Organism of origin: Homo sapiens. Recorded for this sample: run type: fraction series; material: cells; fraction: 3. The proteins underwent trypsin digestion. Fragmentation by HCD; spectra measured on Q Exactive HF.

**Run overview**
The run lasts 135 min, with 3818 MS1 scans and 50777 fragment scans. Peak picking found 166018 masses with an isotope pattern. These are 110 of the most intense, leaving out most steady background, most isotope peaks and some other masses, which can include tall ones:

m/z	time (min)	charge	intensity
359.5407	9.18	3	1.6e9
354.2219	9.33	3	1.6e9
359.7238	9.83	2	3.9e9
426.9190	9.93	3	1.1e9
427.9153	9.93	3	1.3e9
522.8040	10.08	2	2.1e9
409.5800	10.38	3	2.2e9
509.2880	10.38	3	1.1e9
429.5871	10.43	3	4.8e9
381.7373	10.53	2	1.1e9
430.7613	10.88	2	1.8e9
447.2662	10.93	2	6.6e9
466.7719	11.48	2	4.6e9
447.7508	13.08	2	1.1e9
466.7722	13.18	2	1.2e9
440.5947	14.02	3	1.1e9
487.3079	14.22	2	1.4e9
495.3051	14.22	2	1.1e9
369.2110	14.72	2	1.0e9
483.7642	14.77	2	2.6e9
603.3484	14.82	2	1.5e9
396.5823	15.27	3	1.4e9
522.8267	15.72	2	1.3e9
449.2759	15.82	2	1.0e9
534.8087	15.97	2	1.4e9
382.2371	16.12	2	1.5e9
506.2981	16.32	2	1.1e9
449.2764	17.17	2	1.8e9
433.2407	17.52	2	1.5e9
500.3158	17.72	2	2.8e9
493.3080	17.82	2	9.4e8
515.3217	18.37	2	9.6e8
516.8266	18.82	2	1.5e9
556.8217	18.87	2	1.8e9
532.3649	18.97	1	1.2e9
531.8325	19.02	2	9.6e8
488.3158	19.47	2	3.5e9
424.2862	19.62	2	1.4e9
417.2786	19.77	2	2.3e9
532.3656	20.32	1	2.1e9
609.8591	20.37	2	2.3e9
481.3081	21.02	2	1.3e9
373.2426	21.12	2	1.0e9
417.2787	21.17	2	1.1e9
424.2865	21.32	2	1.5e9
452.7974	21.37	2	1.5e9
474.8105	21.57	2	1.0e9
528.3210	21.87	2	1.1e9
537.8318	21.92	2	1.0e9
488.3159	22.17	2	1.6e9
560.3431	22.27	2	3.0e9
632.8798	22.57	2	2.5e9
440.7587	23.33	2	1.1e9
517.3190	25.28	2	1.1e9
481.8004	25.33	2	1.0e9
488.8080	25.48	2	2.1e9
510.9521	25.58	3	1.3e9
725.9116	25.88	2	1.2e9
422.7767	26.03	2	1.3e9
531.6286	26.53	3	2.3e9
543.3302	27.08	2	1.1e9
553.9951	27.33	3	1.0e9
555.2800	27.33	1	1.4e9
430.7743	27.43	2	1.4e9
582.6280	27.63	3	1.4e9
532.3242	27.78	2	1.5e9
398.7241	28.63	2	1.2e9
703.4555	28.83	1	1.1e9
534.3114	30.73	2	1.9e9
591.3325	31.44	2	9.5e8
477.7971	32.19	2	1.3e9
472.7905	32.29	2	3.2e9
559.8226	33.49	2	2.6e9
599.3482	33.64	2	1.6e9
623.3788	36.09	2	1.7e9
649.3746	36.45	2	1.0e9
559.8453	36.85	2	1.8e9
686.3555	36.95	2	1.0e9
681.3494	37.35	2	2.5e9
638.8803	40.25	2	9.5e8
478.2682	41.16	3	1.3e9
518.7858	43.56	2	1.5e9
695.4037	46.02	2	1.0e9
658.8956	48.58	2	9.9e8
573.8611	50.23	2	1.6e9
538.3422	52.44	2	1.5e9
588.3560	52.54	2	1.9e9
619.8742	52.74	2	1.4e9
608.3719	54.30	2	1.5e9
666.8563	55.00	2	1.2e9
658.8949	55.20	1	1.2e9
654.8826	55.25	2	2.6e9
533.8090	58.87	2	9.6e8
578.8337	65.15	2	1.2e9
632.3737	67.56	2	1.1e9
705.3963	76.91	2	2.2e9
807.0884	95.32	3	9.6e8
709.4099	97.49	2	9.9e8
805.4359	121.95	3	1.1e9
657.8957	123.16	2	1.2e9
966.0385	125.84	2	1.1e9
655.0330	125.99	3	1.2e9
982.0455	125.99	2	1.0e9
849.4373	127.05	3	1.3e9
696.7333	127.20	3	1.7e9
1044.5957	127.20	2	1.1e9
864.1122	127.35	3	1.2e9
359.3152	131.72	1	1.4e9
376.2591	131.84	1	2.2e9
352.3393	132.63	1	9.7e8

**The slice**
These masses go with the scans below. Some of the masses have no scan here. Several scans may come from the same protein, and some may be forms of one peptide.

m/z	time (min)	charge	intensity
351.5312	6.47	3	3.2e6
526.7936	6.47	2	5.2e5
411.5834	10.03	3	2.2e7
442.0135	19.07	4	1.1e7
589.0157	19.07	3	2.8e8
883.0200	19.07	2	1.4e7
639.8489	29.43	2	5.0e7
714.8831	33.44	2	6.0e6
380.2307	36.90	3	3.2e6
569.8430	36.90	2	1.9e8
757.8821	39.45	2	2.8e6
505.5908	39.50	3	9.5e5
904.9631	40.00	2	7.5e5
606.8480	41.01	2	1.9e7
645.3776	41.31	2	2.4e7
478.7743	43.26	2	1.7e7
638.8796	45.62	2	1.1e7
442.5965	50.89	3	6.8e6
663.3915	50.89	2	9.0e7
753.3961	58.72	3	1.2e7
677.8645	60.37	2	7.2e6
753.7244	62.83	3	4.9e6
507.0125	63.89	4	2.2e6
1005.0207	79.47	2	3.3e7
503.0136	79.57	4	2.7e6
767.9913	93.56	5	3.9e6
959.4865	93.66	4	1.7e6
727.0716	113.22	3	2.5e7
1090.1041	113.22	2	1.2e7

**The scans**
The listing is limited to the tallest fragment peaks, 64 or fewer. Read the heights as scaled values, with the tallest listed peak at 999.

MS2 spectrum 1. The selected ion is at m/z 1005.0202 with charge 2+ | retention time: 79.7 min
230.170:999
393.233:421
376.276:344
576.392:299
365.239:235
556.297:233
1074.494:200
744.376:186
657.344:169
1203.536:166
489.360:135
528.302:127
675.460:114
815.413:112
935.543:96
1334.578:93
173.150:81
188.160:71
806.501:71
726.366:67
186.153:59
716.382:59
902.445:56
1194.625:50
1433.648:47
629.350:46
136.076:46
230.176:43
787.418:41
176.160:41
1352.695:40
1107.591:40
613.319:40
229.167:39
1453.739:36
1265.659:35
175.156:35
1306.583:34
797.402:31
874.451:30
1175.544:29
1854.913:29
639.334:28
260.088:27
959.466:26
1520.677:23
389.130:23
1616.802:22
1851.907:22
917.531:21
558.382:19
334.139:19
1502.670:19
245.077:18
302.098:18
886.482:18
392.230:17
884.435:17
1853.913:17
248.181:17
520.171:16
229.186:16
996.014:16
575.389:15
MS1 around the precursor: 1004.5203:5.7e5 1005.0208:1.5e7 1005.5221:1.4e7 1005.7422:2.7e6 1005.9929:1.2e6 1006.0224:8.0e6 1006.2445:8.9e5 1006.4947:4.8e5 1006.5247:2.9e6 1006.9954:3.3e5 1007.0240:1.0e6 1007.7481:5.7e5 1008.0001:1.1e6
Potential peptides:
1. (tmt)-YYTSASGDEMVSLK(tmt) [99%]
Explained peaks: 376.276: y1+ | 489.360: y2+ | 576.392: y3+ | 675.460: y4+ | 806.501: y5+ | 935.543: y6+ | 1107.591: y8+ | 1194.625: y9+ | 1265.659: y10+ | 1352.695: y11+ | 1453.739: y12+ | 1616.802: y13+ | 393.233: b1+ | 556.297: b2+ | 657.344: b3+ | 744.376: b4+ | 815.413: b5+ | 902.445: b6+ | 959.466: b7+ | 1074.494: b8+ | 1203.536: b9+ | 1334.578: b10+ | 1433.648: b11+ | 1520.677: b12+ | 558.382: y3-H2O+ | 917.531: y6-H2O+ | 639.334: b3-H2O+ | 726.366: b4-H2O+ | 797.402: b5-H2O+ | 884.435: b6-H2O+ | 1502.670: b12-H2O+ | 365.239: a1+ | 528.302: a2+ | 629.350: a3+ | 716.382: a4+ | 787.418: a5+ | 874.451: a6+ | 1175.544: a9+ | 1306.583: a10+ | 996.014: p-H2O++ | 245.077: internal DE | 260.088: internal SGD | 302.098: internal GDE | 389.130: internal SGDE | 136.076: Imm-Y | 230.170: tag ion

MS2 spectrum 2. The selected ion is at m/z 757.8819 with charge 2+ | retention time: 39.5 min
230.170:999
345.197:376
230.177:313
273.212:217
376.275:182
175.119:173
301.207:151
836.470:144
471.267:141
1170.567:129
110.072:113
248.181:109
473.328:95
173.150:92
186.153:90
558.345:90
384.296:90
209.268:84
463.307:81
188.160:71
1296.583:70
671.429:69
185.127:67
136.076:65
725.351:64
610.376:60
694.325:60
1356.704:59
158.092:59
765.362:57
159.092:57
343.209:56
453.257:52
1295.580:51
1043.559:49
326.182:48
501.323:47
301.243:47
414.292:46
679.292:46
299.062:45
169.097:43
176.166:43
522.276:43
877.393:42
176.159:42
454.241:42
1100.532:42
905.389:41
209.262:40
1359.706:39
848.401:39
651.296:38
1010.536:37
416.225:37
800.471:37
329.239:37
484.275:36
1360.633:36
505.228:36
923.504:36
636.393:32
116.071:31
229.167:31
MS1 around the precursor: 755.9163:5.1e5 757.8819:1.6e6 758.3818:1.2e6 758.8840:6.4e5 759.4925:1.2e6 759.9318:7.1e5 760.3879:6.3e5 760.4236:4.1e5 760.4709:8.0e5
Potential peptides:
1. (tmt)-N(deam)C(cam)SSPEFSK(tmt) [99%]
Explained peaks: 376.275: y1+ | 463.307: y2+ | 610.376: y3+ | 836.470: y5+ | 923.504: y6+ | 1010.536: y7+ | 1170.567: y8+ | 345.197: b1+ | 505.228: b2+ | 679.292: b4+ | 905.389: b6+ | 651.296: a4+ | 877.393: a6+ | 230.170: tag ion

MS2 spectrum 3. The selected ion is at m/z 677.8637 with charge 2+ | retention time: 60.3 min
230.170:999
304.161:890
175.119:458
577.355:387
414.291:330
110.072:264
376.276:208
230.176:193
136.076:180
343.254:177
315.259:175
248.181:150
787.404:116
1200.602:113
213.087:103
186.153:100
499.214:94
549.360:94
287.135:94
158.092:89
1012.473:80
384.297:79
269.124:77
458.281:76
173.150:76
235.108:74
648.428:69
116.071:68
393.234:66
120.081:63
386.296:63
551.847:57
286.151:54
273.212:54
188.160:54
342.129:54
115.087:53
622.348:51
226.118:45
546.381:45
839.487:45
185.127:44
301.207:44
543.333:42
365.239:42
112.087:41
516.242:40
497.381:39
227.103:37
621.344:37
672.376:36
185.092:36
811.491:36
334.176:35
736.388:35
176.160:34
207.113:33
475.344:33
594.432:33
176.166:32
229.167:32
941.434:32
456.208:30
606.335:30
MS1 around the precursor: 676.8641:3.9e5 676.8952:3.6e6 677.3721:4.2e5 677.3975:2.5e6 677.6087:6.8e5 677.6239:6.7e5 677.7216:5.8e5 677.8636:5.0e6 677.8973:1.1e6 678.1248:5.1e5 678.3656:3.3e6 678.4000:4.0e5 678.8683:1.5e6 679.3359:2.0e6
Potential peptides:
1. (tmt)-IAYVYPDER [99%]
Explained peaks: 175.119: y1+ | 304.161: y2+ | 516.242: y4+ | 941.434: y7+ | 1012.473: y8+ | 343.254: b1+ | 414.291: b2+ | 577.355: b3+ | 839.487: b5+ | 158.092: y1-NH3+ | 286.151: y2-H2O+ | 287.135: y2-NH3+ | 499.214: y4-NH3+ | 315.259: a1+ | 386.296: a2+ | 549.360: a3+ | 811.491: a5+ | 185.092: internal PD-CO | 207.113: internal AY-CO | 213.087: internal PD | 235.108: internal AY | 334.176: internal AYV | 342.129: internal PDE | 112.087: Imm-R-NH3 | 136.076: Imm-Y | 230.170: tag ion

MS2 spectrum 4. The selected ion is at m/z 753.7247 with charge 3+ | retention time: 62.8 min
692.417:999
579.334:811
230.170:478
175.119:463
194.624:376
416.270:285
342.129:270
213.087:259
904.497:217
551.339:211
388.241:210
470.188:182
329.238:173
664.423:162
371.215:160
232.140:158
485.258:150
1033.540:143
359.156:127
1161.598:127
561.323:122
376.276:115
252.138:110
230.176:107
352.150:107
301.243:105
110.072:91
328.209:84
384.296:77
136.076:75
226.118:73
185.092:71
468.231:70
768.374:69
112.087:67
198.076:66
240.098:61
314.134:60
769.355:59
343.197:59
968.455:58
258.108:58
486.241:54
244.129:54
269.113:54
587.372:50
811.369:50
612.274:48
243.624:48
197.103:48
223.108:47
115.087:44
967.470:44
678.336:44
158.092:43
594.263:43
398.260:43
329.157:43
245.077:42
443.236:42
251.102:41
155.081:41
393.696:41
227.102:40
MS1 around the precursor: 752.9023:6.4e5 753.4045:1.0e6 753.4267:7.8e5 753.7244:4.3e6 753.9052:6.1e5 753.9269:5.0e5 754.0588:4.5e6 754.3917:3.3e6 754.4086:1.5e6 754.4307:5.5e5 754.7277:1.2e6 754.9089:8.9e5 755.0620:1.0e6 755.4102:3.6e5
Potential peptides:
1. (tmt)-VSYIPDEQIAQGPEN(deam)GRR [99%]
Explained peaks: 175.119: y1+ | 388.241: y3+ | 194.624: y3++ | 252.138: y4++ | 393.696: y7++ | 678.336: y12++ | 329.238: b1+ | 416.270: b2+ | 579.334: b3+ | 692.417: b4+ | 904.497: b6+ | 1033.540: b7+ | 1161.598: b8+ | 158.092: y1-NH3+ | 371.215: y3-NH3+ | 485.258: y4-H2O+ | 486.241: y4-NH3+ | 243.624: y4-NH3++ | 768.374: y7-H2O+ | 769.355: y7-NH3+ | 967.470: y9-H2O+ | 968.455: y9-NH3+ | 398.260: b2-H2O+ | 561.323: b3-H2O+ | 301.243: a1+ | 551.339: a3+ | 664.423: a4+ | 155.081: internal GP | 185.092: internal PD-CO | 213.087: internal PD | 223.108: internal SY-CO | 227.102: internal PE | 240.098: internal EQ-H2O | 245.077: internal DE | 251.102: internal SY | 258.108: internal EQ | 329.157: internal N(deam)GR | 342.129: internal PDE | 470.188: internal PDEQ | 112.087: Imm-R-NH3 | 136.076: Imm-Y | 230.170: tag ion

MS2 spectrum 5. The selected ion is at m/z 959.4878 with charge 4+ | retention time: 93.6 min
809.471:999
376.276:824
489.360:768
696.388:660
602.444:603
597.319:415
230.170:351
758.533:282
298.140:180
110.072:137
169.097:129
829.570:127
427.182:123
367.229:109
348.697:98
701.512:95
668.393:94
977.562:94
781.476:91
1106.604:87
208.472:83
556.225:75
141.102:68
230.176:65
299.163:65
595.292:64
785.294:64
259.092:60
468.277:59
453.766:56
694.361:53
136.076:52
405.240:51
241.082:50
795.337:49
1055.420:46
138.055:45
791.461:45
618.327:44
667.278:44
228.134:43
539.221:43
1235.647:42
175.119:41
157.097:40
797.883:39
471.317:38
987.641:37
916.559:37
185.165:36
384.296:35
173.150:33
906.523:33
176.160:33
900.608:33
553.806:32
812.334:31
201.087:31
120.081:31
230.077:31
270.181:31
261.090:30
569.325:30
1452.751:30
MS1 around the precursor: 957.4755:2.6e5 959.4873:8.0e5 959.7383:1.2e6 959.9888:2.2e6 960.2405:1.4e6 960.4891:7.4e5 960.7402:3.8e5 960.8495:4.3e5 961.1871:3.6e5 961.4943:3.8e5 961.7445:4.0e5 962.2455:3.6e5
Potential peptides:
1. (tmt)-HTEVLPAEEENDSLGADGTHGAGAMESAAGVLIK(tmt) [99%]
Explained peaks: 376.276: y1+ | 489.360: y2+ | 602.444: y3+ | 701.512: y4+ | 758.533: y5+ | 829.570: y6+ | 900.608: y7+ | 987.641: y8+ | 367.229: b1+ | 468.277: b2+ | 597.319: b3+ | 299.163: b3++ | 696.388: b4+ | 348.697: b4++ | 809.471: b5+ | 405.240: b5++ | 906.523: b6+ | 453.766: b6++ | 977.562: b7+ | 1106.604: b8+ | 553.806: b8++ | 1235.647: b9+ | 618.327: b9++ | 791.461: b5-H2O+ | 569.325: a3+ | 668.393: a4+ | 781.476: a5+ | 141.102: internal PA-CO | 157.097: internal GV | 169.097: internal PA | 201.087: internal AE | 228.134: internal AGV | 230.077: internal ND | 241.082: internal EE-H2O | 259.092: internal EE | 261.090: internal ME | 270.181: internal GVL | 298.140: internal PAE | 427.182: internal PAEE | 556.225: internal PAEEE | 110.072: Imm-H | 230.170: tag ion

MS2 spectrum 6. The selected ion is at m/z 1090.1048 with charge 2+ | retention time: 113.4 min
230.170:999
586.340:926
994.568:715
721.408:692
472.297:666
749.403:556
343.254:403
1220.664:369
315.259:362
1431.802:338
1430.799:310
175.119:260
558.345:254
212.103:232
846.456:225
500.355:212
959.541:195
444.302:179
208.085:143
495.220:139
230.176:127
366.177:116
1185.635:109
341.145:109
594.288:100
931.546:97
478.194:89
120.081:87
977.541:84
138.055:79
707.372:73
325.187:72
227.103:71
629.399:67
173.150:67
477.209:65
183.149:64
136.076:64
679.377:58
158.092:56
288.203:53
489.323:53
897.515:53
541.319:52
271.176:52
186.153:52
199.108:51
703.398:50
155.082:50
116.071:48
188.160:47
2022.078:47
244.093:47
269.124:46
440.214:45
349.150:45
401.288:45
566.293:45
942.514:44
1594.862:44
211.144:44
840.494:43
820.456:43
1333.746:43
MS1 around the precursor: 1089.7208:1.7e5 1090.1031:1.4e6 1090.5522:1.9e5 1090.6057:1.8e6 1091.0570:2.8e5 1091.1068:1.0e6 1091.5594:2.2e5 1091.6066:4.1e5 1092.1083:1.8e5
Potential peptides:
1. (tmt)-LENYPIPEPGPNEVLLR [99%]
Explained peaks: 175.119: y1+ | 288.203: y2+ | 401.288: y3+ | 500.355: y4+ | 629.399: y5+ | 840.494: y7+ | 897.515: y8+ | 994.568: y9+ | 1220.664: y11+ | 1333.746: y12+ | 1430.799: y13+ | 343.254: b1+ | 472.297: b2+ | 586.340: b3+ | 749.403: b4+ | 846.456: b5+ | 959.541: b6+ | 1185.635: b8+ | 158.092: y1-NH3+ | 271.176: y2-NH3+ | 977.541: y9-NH3+ | 942.514: b6-NH3+ | 315.259: a1+ | 444.302: a2+ | 558.345: a3+ | 721.408: a4+ | 931.546: a6+ | 155.082: internal PG | 183.149: internal PI-CO | 199.108: internal PE-CO | 211.144: internal PI | 212.103: internal PN | 227.103: internal PE | 244.093: internal EN | 269.124: internal GPN | 341.145: internal PNE | 366.177: internal PGPN | 440.214: internal PNEV | 495.220: internal PGPNE | 594.288: internal PGPNEV | 136.076: Imm-Y | 230.170: tag ion | 1431.802: y13+ M+1

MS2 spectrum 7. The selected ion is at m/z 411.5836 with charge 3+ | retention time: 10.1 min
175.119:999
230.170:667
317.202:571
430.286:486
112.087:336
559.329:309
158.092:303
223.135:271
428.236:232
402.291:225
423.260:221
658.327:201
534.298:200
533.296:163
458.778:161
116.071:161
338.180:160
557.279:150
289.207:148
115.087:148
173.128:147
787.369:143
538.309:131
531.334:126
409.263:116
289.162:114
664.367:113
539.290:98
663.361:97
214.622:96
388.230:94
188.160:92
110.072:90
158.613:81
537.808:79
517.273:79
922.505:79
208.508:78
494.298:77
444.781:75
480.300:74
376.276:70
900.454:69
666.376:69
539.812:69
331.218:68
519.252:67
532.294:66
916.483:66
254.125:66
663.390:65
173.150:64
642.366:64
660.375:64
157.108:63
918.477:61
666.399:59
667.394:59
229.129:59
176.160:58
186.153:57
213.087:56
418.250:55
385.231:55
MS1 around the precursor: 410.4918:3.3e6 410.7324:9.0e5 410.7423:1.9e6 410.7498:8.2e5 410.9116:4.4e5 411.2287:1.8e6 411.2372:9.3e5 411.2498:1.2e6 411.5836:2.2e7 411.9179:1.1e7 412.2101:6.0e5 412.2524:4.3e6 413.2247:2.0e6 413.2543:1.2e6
Potential peptides:
1. (tmt)-K(tmt)EEAAAR [85%]
Explained peaks: 175.119: y1+ | 388.230: y4+ | 517.273: y5+ | 423.260: b3++ | 458.778: b4++ | 494.298: b5++ | 157.108: y1-H2O+ | 158.092: y1-NH3+ | 229.129: y2-NH3+ | 112.087: Imm-R-NH3 | 230.170: tag ion

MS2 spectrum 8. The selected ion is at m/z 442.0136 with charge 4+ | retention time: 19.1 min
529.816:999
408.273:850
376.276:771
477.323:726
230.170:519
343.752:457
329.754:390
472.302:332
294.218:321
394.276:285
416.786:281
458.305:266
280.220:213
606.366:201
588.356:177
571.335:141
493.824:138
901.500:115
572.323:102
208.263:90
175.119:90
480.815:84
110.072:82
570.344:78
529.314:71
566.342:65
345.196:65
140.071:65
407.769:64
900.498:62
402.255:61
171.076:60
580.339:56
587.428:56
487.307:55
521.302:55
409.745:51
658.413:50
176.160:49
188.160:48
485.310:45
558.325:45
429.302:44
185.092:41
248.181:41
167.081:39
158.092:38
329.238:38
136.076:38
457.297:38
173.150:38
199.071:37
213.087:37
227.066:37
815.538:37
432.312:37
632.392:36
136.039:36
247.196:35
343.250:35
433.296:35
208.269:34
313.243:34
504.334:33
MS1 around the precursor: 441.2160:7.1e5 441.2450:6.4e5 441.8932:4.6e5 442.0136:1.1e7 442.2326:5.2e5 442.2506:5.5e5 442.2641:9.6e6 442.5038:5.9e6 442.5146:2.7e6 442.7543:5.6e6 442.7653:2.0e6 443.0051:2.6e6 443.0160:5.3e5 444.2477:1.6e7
Potential peptides:
1. (tmt)-K(tmt)VEQDTETK(tmt) [99%]
Explained peaks: 376.276: y1+ | 477.323: y2+ | 606.366: y3+ | 587.428: b1+ | 294.218: b1++ | 343.752: b2++ | 815.538: b3+ | 408.273: b3++ | 472.302: b4++ | 529.816: b5++ | 580.339: b6++ | 588.356: y3-H2O+ | 521.302: b5-NH3++ | 571.335: b6-H2O++ | 230.170: tag ion

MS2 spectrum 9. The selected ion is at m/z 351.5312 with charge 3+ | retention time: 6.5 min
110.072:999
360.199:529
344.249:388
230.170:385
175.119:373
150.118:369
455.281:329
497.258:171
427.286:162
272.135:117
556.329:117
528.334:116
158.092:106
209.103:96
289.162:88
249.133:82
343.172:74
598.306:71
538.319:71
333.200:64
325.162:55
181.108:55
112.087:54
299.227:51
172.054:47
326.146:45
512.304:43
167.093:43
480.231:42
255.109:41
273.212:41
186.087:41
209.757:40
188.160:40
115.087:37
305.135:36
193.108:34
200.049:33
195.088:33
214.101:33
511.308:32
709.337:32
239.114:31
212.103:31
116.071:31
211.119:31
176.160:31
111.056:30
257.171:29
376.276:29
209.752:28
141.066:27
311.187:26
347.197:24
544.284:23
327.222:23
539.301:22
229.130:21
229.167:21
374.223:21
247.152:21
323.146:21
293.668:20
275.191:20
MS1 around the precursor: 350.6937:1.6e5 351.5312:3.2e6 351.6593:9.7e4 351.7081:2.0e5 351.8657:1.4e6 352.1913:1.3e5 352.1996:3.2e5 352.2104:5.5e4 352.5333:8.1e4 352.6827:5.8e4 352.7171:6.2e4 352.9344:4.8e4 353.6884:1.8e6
Potential peptides:
1. (tmt)-PQTHANR [99%]
Explained peaks: 175.119: y1+ | 289.162: y2+ | 360.199: y3+ | 497.258: y4+ | 249.133: y4++ | 598.306: y5+ | 327.222: b1+ | 455.281: b2+ | 556.329: b3+ | 347.197: b4++ | 158.092: y1-NH3+ | 272.135: y2-NH3+ | 343.172: y3-NH3+ | 480.231: y4-NH3+ | 709.337: y6-NH3+ | 538.319: b3-H2O+ | 539.301: b3-NH3+ | 299.227: a1+ | 427.286: a2+ | 528.334: a3+ | 181.108: internal HA-CO | 186.087: internal AN | 209.103: internal HA | 211.119: internal TH-CO | 239.114: internal TH | 323.146: internal HAN | 110.072: Imm-H | 112.087: Imm-R-NH3 | 230.170: tag ion

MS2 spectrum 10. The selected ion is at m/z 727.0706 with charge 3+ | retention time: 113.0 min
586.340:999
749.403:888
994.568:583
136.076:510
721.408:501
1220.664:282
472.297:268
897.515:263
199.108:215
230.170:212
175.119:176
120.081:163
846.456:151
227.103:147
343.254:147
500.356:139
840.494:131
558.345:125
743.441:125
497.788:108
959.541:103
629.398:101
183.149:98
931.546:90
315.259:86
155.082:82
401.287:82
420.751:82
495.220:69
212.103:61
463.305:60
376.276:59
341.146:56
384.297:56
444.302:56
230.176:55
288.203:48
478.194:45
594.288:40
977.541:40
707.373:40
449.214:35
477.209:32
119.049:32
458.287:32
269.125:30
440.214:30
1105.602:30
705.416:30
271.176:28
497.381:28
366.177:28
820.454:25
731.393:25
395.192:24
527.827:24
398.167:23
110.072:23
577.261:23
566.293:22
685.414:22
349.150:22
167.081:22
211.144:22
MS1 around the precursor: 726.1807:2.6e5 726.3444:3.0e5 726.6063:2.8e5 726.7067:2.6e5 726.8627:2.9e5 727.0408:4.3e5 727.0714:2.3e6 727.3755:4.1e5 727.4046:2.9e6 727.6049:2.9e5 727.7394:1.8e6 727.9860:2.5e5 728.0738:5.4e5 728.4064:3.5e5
Same neutral mass as scan 6, at another charge and at about the same time. Recurring here: that scan's y2+, y3+, y4+, y5+, y7+, y8+, y9+ and y11+.
Potential peptides:
1. (tmt)-LENYPIPEPGPNEVLLR [99%]
Explained peaks: 175.119: y1+ | 288.203: y2+ | 401.287: y3+ | 500.356: y4+ | 629.398: y5+ | 743.441: y6+ | 840.494: y7+ | 420.751: y7++ | 897.515: y8+ | 994.568: y9+ | 497.788: y9++ | 1220.664: y11+ | 343.254: b1+ | 472.297: b2+ | 586.340: b3+ | 749.403: b4+ | 846.456: b5+ | 959.541: b6+ | 271.176: y2-NH3+ | 977.541: y9-NH3+ | 1105.602: y10-H2O+ | 731.393: b4-H2O+ | 315.259: a1+ | 444.302: a2+ | 558.345: a3+ | 721.408: a4+ | 931.546: a6+ | 155.082: internal PG | 183.149: internal PI-CO | 199.108: internal PE-CO | 211.144: internal PI | 212.103: internal PN | 227.103: internal PE | 269.125: internal GPN | 341.146: internal PNE | 366.177: internal PGPN | 398.167: internal GPNE | 440.214: internal PNEV | 495.220: internal PGPNE | 594.288: internal PGPNEV | 136.076: Imm-Y | 230.170: tag ion

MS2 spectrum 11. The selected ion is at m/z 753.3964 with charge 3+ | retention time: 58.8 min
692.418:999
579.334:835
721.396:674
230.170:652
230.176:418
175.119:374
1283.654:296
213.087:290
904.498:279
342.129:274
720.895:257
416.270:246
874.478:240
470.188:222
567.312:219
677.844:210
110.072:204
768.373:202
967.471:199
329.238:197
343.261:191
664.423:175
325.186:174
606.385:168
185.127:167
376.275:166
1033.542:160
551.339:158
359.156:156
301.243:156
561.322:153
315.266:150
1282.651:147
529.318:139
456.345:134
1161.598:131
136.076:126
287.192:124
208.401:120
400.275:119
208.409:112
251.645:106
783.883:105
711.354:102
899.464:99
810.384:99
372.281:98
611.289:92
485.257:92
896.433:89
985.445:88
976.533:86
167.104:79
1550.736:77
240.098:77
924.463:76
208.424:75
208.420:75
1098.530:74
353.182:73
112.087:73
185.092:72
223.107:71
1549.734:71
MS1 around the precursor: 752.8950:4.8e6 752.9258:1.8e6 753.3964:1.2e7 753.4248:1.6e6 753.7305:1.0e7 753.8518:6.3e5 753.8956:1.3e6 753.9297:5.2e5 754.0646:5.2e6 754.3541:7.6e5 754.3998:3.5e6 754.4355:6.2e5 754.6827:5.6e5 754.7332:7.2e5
Compared with scan 4, this peptide measures about 0.98 Da lighter. Shared peaks include that scan's b1+, b2+, b3+, b4+, b6+, b7+, b8+ and y1+. Shifted by that mass, divided by the ion's charge: scan 4's y4++ to 251.645, y12++ to 677.844.
Potential peptides:
1. (tmt)-VSYIPDEQIAQGPENGRR [99%]
Explained peaks: 175.119: y1+ | 251.645: y4++ | 677.844: y12++ | 783.883: y14++ | 329.238: b1+ | 416.270: b2+ | 579.334: b3+ | 692.418: b4+ | 904.498: b6+ | 1033.542: b7+ | 1161.598: b8+ | 485.257: y4-NH3+ | 711.354: y6-NH3+ | 768.373: y7-NH3+ | 896.433: y8-NH3+ | 967.471: y9-NH3+ | 1549.734: y14-NH3+ | 561.322: b3-H2O+ | 301.243: a1+ | 551.339: a3+ | 664.423: a4+ | 185.092: internal PD-CO | 185.127: internal IA | 213.087: internal PD | 342.129: internal PDE | 470.188: internal PDEQ | 112.087: Imm-R-NH3 | 136.076: Imm-Y | 230.170: tag ion | 1550.736: y14-NH3+ M+1

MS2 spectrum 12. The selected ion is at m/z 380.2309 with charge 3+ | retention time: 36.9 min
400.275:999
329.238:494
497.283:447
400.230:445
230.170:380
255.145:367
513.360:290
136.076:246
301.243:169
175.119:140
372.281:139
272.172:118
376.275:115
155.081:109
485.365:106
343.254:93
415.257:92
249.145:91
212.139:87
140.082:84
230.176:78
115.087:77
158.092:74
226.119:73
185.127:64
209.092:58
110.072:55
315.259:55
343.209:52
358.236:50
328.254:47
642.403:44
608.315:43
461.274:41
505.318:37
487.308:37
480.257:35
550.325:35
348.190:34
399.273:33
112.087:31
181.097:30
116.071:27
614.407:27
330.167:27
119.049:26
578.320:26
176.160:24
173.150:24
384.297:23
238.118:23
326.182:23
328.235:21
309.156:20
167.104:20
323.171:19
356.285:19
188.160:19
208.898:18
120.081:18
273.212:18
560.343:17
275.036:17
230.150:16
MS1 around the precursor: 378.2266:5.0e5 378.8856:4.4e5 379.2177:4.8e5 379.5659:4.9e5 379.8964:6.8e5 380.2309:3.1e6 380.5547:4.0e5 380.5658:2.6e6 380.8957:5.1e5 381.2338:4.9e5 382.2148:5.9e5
Potential peptides:
1. (tmt)-VAIEPGAPR [99%]
Explained peaks: 175.119: y1+ | 272.172: y2+ | 343.209: y3+ | 400.230: y4+ | 497.283: y5+ | 249.145: y5++ | 329.238: b1+ | 400.275: b2+ | 513.360: b3+ | 642.403: b4+ | 158.092: y1-NH3+ | 255.145: y2-NH3+ | 326.182: y3-NH3+ | 480.257: y5-NH3+ | 608.315: y6-H2O+ | 301.243: a1+ | 372.281: a2+ | 485.365: a3+ | 614.407: a4+ | 155.081: internal PG | 185.127: internal AI | 226.119: internal PGA | 323.171: internal PGAP | 112.087: Imm-R-NH3 | 230.170: tag ion

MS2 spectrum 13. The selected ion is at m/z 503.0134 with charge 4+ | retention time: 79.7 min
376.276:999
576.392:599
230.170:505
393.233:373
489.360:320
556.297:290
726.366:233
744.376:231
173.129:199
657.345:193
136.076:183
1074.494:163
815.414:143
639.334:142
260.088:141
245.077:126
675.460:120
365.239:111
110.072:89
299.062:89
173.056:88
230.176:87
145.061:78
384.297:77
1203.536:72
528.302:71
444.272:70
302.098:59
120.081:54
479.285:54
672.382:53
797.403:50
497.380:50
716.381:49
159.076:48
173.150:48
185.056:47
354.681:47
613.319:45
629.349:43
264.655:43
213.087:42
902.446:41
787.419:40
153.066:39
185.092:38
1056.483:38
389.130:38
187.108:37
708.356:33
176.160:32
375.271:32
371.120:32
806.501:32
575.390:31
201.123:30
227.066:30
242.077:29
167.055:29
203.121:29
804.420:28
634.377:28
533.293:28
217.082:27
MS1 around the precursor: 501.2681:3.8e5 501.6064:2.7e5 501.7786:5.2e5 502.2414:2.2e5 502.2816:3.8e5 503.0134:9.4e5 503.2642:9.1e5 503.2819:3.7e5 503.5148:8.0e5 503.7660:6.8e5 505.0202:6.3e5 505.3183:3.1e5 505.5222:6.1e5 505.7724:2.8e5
Same neutral mass as scan 1, in a different charge state and at about the same time. Recurring here: that scan's b6+, b8+, b9+, y1+, y2+, y3+, y4+ and y5+.
Potential peptides:
1. (tmt)-YYTSASGDEMVSLK(tmt) [99%]
Explained peaks: 376.276: y1+ | 489.360: y2+ | 576.392: y3+ | 675.460: y4+ | 806.501: y5+ | 393.233: b1+ | 556.297: b2+ | 657.345: b3+ | 744.376: b4+ | 815.414: b5+ | 902.446: b6+ | 1074.494: b8+ | 1203.536: b9+ | 639.334: b3-H2O+ | 726.366: b4-H2O+ | 797.403: b5-H2O+ | 1056.483: b8-H2O+ | 365.239: a1+ | 528.302: a2+ | 629.349: a3+ | 716.381: a4+ | 787.419: a5+ | 145.061: internal SG | 159.076: internal SA | 173.056: internal GD | 173.129: internal SL-CO | 187.108: internal VS | 201.123: internal SL | 217.082: internal DE-CO | 227.066: internal DE-H2O | 242.077: internal SGD-H2O | 245.077: internal DE | 260.088: internal SGD | 302.098: internal GDE | 389.130: internal SGDE | 136.076: Imm-Y | 230.170: tag ion

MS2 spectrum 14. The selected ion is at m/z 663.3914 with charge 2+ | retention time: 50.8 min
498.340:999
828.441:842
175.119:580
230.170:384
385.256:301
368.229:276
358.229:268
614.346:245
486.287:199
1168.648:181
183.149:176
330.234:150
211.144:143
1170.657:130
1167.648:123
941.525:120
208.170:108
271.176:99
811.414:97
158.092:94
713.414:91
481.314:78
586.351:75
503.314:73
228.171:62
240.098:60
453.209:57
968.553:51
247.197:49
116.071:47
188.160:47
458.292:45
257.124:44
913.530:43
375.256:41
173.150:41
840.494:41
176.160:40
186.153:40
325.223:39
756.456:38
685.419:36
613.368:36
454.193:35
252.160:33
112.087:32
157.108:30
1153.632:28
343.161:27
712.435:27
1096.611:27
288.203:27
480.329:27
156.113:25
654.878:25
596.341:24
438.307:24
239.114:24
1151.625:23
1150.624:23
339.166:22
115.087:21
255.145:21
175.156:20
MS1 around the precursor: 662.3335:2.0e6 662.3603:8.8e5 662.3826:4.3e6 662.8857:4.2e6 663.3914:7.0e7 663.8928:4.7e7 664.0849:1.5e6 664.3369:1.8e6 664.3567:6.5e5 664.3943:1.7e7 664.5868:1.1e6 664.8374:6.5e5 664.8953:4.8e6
Potential peptides:
1. (tmt)-QQQVDIPLR [99%]
Explained peaks: 175.119: y1+ | 288.203: y2+ | 385.256: y3+ | 498.340: y4+ | 613.368: y5+ | 712.435: y6+ | 840.494: y7+ | 968.553: y8+ | 358.229: b1+ | 486.287: b2+ | 614.346: b3+ | 713.414: b4+ | 828.441: b5+ | 941.525: b6+ | 157.108: y1-H2O+ | 158.092: y1-NH3+ | 271.176: y2-NH3+ | 368.229: y3-NH3+ | 480.329: y4-H2O+ | 481.314: y4-NH3+ | 596.341: b3-H2O+ | 811.414: b5-NH3+ | 330.234: a1+ | 458.292: a2+ | 586.351: a3+ | 685.419: a4+ | 913.530: a6+ | 654.878: p-NH3++ | 183.149: internal IP-CO | 211.144: internal IP | 257.124: internal QQ | 343.161: internal QVD | 112.087: Imm-R-NH3 | 230.170: tag ion

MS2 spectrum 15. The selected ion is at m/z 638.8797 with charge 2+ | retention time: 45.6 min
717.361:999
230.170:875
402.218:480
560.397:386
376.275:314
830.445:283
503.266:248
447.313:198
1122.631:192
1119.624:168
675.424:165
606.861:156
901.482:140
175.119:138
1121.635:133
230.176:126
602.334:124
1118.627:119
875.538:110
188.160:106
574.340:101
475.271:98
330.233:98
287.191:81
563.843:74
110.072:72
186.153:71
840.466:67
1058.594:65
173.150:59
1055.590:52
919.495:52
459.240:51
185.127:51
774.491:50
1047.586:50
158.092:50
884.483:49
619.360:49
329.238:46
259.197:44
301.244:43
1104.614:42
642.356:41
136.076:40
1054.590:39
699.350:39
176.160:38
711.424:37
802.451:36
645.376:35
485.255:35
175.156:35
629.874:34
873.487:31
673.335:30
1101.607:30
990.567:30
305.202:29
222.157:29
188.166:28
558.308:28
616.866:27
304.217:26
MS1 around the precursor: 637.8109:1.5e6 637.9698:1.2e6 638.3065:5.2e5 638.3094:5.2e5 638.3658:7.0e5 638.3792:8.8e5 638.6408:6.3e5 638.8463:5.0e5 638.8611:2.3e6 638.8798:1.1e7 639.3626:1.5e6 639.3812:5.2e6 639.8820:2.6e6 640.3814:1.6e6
Potential peptides:
1. (tmt)-GDTVDLAK(tmt) [99%]
Explained peaks: 376.275: y1+ | 447.313: y2+ | 560.397: y3+ | 675.424: y4+ | 774.491: y5+ | 875.538: y6+ | 990.567: y7+ | 287.191: b1+ | 402.218: b2+ | 503.266: b3+ | 602.334: b4+ | 717.361: b5+ | 830.445: b6+ | 901.482: b7+ | 485.255: b3-H2O+ | 699.350: b5-H2O+ | 259.197: a1+ | 475.271: a3+ | 574.340: a4+ | 802.451: a6+ | 873.487: a7+ | 629.874: p-H2O++ | 185.127: internal LA | 230.170: tag ion

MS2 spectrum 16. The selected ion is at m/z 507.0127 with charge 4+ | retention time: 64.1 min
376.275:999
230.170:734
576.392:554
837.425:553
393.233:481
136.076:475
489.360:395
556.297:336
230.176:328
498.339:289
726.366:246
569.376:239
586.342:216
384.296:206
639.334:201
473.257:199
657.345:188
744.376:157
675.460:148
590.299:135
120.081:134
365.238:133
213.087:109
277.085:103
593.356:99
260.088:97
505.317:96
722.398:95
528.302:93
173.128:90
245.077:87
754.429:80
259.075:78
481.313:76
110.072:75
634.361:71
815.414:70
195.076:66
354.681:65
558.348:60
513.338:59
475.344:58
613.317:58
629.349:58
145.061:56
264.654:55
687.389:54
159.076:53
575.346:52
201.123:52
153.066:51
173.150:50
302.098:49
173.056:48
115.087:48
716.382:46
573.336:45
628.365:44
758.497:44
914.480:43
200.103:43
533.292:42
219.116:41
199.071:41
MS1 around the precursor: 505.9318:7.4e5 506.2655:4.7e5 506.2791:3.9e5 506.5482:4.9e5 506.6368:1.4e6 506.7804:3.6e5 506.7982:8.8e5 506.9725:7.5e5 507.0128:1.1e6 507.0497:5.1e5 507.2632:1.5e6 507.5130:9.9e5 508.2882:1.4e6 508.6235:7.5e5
Compared with scan 1, this peptide measures about 16.00 Da heavier. The peaks in common include that scan's b2+, b3+, b4+, b5+, y1+, y2+, y3+ and y4+.
Potential peptides:
1. (tmt)-YYTSASGDEM(ox)VSLK(tmt) [99%]
Explained peaks: 376.275: y1+ | 489.360: y2+ | 576.392: y3+ | 675.460: y4+ | 393.233: b1+ | 556.297: b2+ | 657.345: b3+ | 744.376: b4+ | 815.414: b5+ | 758.497: y5-CH4SO+ | 639.334: b3-H2O+ | 726.366: b4-H2O+ | 365.238: a1+ | 528.302: a2+ | 629.349: a3+ | 716.382: a4+ | 145.061: internal SG | 159.076: internal SA | 173.056: internal GD | 173.128: internal SL-CO | 201.123: internal SL | 245.077: internal DE | 259.075: internal EM(ox)-H2O | 260.088: internal SGD | 277.085: internal EM(ox) | 302.098: internal GDE | 136.076: Imm-Y | 230.170: tag ion

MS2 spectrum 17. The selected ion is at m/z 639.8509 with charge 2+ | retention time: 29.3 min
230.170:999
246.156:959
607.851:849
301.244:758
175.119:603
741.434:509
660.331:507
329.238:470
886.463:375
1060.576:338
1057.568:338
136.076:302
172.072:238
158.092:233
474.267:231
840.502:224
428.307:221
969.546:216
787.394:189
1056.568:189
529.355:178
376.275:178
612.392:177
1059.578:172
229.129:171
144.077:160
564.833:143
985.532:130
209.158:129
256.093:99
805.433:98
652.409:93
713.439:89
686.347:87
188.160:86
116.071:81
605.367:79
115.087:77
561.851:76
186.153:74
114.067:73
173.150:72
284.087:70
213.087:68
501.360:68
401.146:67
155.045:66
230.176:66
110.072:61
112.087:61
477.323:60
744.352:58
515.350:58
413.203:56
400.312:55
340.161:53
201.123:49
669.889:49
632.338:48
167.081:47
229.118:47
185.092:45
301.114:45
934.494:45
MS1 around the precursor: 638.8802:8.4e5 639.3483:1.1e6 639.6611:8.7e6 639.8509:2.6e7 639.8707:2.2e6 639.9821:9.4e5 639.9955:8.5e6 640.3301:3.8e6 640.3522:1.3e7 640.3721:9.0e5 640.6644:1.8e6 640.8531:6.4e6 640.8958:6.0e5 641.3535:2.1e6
Potential peptides:
1. (tmt)-VVTM(ox)EVEAR [99%]
Explained peaks: 175.119: y1+ | 246.156: y2+ | 474.267: y4+ | 329.238: b1+ | 428.307: b2+ | 529.355: b3+ | 805.433: b5+ | 158.092: y1-NH3+ | 229.129: y2-NH3+ | 686.347: y6-CH4SO+ | 787.394: y7-CH4SO+ | 886.463: y8-CH4SO+ | 612.392: b4-CH4SO+ | 741.434: b5-CH4SO+ | 840.502: b6-CH4SO+ | 969.546: b7-CH4SO+ | 301.244: a1+ | 400.312: a2+ | 501.360: a3+ | 607.851: p-CH4SO++ | 112.087: Imm-R-NH3 | 230.170: tag ion

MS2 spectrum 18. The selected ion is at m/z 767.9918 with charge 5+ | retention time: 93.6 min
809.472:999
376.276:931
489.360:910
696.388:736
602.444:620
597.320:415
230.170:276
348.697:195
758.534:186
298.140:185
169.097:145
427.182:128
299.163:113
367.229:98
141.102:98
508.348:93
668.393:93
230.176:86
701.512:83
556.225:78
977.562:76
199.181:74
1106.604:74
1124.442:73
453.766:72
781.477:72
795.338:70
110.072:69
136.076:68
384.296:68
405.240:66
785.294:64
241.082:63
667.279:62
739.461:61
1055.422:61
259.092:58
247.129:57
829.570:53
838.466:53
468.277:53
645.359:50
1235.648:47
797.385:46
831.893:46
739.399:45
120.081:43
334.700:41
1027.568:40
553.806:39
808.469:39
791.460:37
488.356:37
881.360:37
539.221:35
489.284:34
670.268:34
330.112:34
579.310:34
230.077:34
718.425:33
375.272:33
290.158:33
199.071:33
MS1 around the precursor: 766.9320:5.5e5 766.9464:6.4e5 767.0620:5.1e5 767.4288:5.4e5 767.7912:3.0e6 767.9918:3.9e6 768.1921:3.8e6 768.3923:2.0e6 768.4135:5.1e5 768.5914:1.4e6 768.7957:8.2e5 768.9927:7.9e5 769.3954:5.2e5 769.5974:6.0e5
Potential peptides:
1. (tmt)-HTEVLPAEEENDSLGADGTHGAGAMESAAGVLIK(tmt) with an M+1 precursor [90%]
Explained peaks: 376.276: y1+ | 489.360: y2+ | 602.444: y3+ | 701.512: y4+ | 758.534: y5+ | 829.570: y6+ | 367.229: b1+ | 468.277: b2+ | 597.320: b3+ | 299.163: b3++ | 696.388: b4+ | 348.697: b4++ | 809.472: b5+ | 405.240: b5++ | 453.766: b6++ | 977.562: b7+ | 489.284: b7++ | 1106.604: b8+ | 553.806: b8++ | 1235.648: b9+ | 797.385: b12++ | 579.310: b3-H2O+ | 290.158: b3-H2O++ | 791.460: b5-H2O+ | 831.893: b13-H2O++ | 668.393: a4+ | 781.477: a5+ | 141.102: internal PA-CO | 169.097: internal PA | 230.077: internal ND | 241.082: internal EE-H2O | 259.092: internal EE | 298.140: internal PAE | 427.182: internal PAEE | 556.225: internal PAEEE | 670.268: internal PAEEEN | 110.072: Imm-H | 230.170: tag ion

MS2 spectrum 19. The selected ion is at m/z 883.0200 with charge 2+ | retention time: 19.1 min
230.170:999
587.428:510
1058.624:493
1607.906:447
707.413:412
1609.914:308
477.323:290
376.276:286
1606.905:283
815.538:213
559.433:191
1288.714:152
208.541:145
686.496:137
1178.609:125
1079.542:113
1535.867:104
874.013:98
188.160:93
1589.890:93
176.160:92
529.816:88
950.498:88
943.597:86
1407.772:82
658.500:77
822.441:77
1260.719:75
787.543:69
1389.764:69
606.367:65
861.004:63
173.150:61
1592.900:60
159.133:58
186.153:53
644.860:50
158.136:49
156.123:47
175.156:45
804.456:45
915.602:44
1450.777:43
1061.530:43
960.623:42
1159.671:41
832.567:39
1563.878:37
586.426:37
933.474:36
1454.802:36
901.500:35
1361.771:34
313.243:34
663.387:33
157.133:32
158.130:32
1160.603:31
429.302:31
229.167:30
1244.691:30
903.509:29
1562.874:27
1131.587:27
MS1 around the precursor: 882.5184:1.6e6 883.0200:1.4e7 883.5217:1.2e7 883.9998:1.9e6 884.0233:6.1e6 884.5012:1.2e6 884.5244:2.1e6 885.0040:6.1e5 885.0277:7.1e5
The same neutral mass as scan 8, in a different charge state and at about the same time. Recurring here: scan 8's b1+, b3+, b5++, y1+, y2+ and y3+.
Potential peptides:
1. (tmt)-K(tmt)VEQDTETK(tmt) [99%]
Explained peaks: 376.276: y1+ | 477.323: y2+ | 606.367: y3+ | 707.413: y4+ | 822.441: y5+ | 950.498: y6+ | 1079.542: y7+ | 1178.609: y8+ | 587.428: b1+ | 686.496: b2+ | 815.538: b3+ | 943.597: b4+ | 1058.624: b5+ | 529.816: b5++ | 1159.671: b6+ | 1288.714: b7+ | 644.860: b7++ | 1389.764: b8+ | 933.474: y6-NH3+ | 1061.530: y7-H2O+ | 1160.603: y8-H2O+ | 559.433: a1+ | 658.500: a2+ | 787.543: a3+ | 915.602: a4+ | 1260.719: a7+ | 1361.771: a8+ | 874.013: p-H2O++ | 230.170: tag ion

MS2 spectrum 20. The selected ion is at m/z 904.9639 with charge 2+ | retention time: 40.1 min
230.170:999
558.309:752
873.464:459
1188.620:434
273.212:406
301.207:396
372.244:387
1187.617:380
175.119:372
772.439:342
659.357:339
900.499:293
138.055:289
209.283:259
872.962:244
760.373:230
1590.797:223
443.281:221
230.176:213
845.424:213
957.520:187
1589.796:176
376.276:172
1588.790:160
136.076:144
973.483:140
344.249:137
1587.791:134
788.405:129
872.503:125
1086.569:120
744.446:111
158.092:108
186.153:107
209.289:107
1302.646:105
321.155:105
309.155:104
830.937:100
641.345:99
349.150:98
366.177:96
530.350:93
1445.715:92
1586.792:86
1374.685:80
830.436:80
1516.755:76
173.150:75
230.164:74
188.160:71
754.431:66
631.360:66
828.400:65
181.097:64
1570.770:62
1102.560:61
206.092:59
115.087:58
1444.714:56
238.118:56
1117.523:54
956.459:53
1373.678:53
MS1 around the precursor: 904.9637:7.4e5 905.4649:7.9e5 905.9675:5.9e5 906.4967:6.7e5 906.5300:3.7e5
Potential peptides:
1. (tmt)-AAADTLQGPM(ox)QAAYR [99%]
Explained peaks: 175.119: y1+ | 301.207: b1+ | 372.244: b2+ | 443.281: b3+ | 558.309: b4+ | 659.357: b5+ | 772.439: b6+ | 900.499: b7+ | 957.520: b8+ | 158.092: y1-NH3+ | 321.155: y2-NH3+ | 788.405: y7-CH4SO+ | 845.424: y8-CH4SO+ | 973.483: y9-CH4SO+ | 1086.569: y10-CH4SO+ | 1187.617: y11-CH4SO+ | 1302.646: y12-CH4SO+ | 1373.678: y13-CH4SO+ | 1444.714: y14-CH4SO+ | 641.345: b5-H2O+ | 754.431: b6-H2O+ | 273.212: a1+ | 344.249: a2+ | 631.360: a5+ | 744.446: a6+ | 872.503: a7+ | 872.962: p-CH4SO++ | 136.076: Imm-Y | 230.170: tag ion | 873.464: p-CH4SO++ M+1 | 1188.620: y11-CH4SO+ M+1 | 1374.685: y13-CH4SO+ M+1 | 1445.715: y14-CH4SO+ M+1

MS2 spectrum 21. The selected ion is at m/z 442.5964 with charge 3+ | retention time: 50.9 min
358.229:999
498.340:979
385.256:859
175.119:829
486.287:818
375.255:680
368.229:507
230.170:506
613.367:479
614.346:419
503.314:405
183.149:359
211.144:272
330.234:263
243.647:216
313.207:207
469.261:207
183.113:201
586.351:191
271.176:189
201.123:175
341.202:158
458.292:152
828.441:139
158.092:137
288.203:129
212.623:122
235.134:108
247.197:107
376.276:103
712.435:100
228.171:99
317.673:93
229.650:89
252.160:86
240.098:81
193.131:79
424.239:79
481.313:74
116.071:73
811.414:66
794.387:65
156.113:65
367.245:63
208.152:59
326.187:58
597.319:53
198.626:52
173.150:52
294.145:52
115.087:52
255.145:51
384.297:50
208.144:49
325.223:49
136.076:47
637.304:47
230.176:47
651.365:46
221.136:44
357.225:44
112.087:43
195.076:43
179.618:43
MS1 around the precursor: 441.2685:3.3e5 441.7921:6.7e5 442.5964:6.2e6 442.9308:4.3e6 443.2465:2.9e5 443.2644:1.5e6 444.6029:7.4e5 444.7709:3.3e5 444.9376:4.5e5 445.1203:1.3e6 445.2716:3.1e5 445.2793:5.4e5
Same neutral mass as scan 14, at another charge and at about the same time. Recurring here: scan 14's b3+, b5+, y1+, y2+, y3+, y4+, y5+ and y6+.
Potential peptides:
1. (tmt)-QQQVDIPLR [99%]
Explained peaks: 175.119: y1+ | 288.203: y2+ | 385.256: y3+ | 193.131: y3++ | 498.340: y4+ | 613.367: y5+ | 712.435: y6+ | 358.229: b1+ | 486.287: b2+ | 614.346: b3+ | 828.441: b5+ | 158.092: y1-NH3+ | 271.176: y2-NH3+ | 367.245: y3-H2O+ | 368.229: y3-NH3+ | 481.313: y4-NH3+ | 469.261: b2-NH3+ | 597.319: b3-NH3+ | 811.414: b5-NH3+ | 330.234: a1+ | 458.292: a2+ | 586.351: a3+ | 183.149: internal IP-CO | 211.144: internal IP | 112.087: Imm-R-NH3 | 230.170: tag ion

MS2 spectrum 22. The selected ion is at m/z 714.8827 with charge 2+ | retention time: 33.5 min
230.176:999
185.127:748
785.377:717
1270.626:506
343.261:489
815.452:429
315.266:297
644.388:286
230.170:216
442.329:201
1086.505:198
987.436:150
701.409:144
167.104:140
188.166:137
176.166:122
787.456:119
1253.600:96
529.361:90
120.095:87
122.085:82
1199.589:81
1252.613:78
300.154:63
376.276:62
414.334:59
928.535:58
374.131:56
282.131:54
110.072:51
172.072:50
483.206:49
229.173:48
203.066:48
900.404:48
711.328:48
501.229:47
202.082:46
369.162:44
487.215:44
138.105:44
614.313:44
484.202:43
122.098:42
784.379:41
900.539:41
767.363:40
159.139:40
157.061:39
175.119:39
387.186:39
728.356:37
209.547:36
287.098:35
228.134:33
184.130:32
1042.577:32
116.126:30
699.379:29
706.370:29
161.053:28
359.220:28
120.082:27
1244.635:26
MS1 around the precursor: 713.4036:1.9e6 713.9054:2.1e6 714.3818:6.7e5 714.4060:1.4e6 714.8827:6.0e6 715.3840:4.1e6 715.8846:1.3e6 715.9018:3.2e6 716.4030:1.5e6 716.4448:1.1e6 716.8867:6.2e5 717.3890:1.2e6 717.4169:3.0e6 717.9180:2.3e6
Potential peptides: unknown

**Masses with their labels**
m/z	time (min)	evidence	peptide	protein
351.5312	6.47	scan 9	(tmt)-PQTHANR	HSP90AA1 (or a close relative)
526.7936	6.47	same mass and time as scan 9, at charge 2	(tmt)-PQTHANR	HSP90AA1 (or a close relative)
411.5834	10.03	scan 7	(tmt)-K(tmt)EEAAAR	ZNF598
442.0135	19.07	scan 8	(tmt)-K(tmt)VEQDTETK(tmt)	IGF2BP1
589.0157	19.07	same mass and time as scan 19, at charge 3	(tmt)-K(tmt)VEQDTETK(tmt)	IGF2BP1
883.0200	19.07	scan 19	(tmt)-K(tmt)VEQDTETK(tmt)	IGF2BP1
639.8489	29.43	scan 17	(tmt)-VVTM(ox)EVEAR	CPNE1
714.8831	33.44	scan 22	unknown	-
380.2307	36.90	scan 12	(tmt)-VAIEPGAPR	SORD
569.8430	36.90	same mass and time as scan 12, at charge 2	(tmt)-VAIEPGAPR	SORD
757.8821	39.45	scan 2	(tmt)-N(deam)C(cam)SSPEFSK(tmt)	CPNE1
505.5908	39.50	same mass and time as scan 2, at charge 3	(tmt)-N(deam)C(cam)SSPEFSK(tmt)	CPNE1
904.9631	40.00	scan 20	(tmt)-AAADTLQGPM(ox)QAAYR	EDC4
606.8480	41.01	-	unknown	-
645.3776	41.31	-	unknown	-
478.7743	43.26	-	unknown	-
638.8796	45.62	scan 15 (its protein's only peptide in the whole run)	(tmt)-GDTVDLAK(tmt)	NAGLU (rests on one peptide)
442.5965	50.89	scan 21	(tmt)-QQQVDIPLR	IGF2BP1
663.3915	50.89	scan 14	(tmt)-QQQVDIPLR	IGF2BP1
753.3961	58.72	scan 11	(tmt)-VSYIPDEQIAQGPENGRR	IGF2BP1
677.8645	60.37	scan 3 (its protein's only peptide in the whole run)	(tmt)-IAYVYPDER	SETD7 (rests on one peptide)
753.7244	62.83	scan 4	(tmt)-VSYIPDEQIAQGPEN(deam)GRR	IGF2BP1
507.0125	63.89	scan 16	(tmt)-YYTSASGDEM(ox)VSLK(tmt)	HSP90AA1
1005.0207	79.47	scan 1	(tmt)-YYTSASGDEMVSLK(tmt)	HSP90AA1
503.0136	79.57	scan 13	(tmt)-YYTSASGDEMVSLK(tmt)	HSP90AA1
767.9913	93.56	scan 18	(tmt)-HTEVLPAEEENDSLGADGTHGAGAMESAAGVLIK(tmt) with an M+1 precursor	EDC4
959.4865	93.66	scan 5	(tmt)-HTEVLPAEEENDSLGADGTHGAGAMESAAGVLIK(tmt)	EDC4
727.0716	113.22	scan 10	(tmt)-LENYPIPEPGPNEVLLR	SORD
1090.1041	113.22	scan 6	(tmt)-LENYPIPEPGPNEVLLR	SORD

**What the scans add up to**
- Scans 1, 9, 13 and 16: 2 peptides of Heat shock protein HSP 90-alpha (HSP90AA1, P07900). These scans cover residues 465-478 and 681-687 of its 732 residues. 1 of the peptides could also come from a close relative.
- Scans 2 and 17: 2 peptides of Copine-1 (CPNE1, Q99829). These scans cover residues 52-60 and 139-147 of its 537 residues.
- Scans 4, 8, 11, 14, 19 and 21: 3 peptides of Insulin-like growth factor 2 mRNA-binding protein 1 (IGF2BP1, Q9NZI8). These scans cover residues 151-168, 191-199 and 301-309 of its 577 residues.
- Scans 5, 18 and 20: 2 peptides of Enhancer of mRNA-decapping protein 4 (EDC4, Q6P2E9). These scans cover residues 474-507 and 1101-1115 of its 1401 residues.
- Scans 6, 10 and 12: 2 peptides of Sorbitol dehydrogenase (SORD, Q00796). These scans cover residues 22-38 and 92-100 of its 357 residues.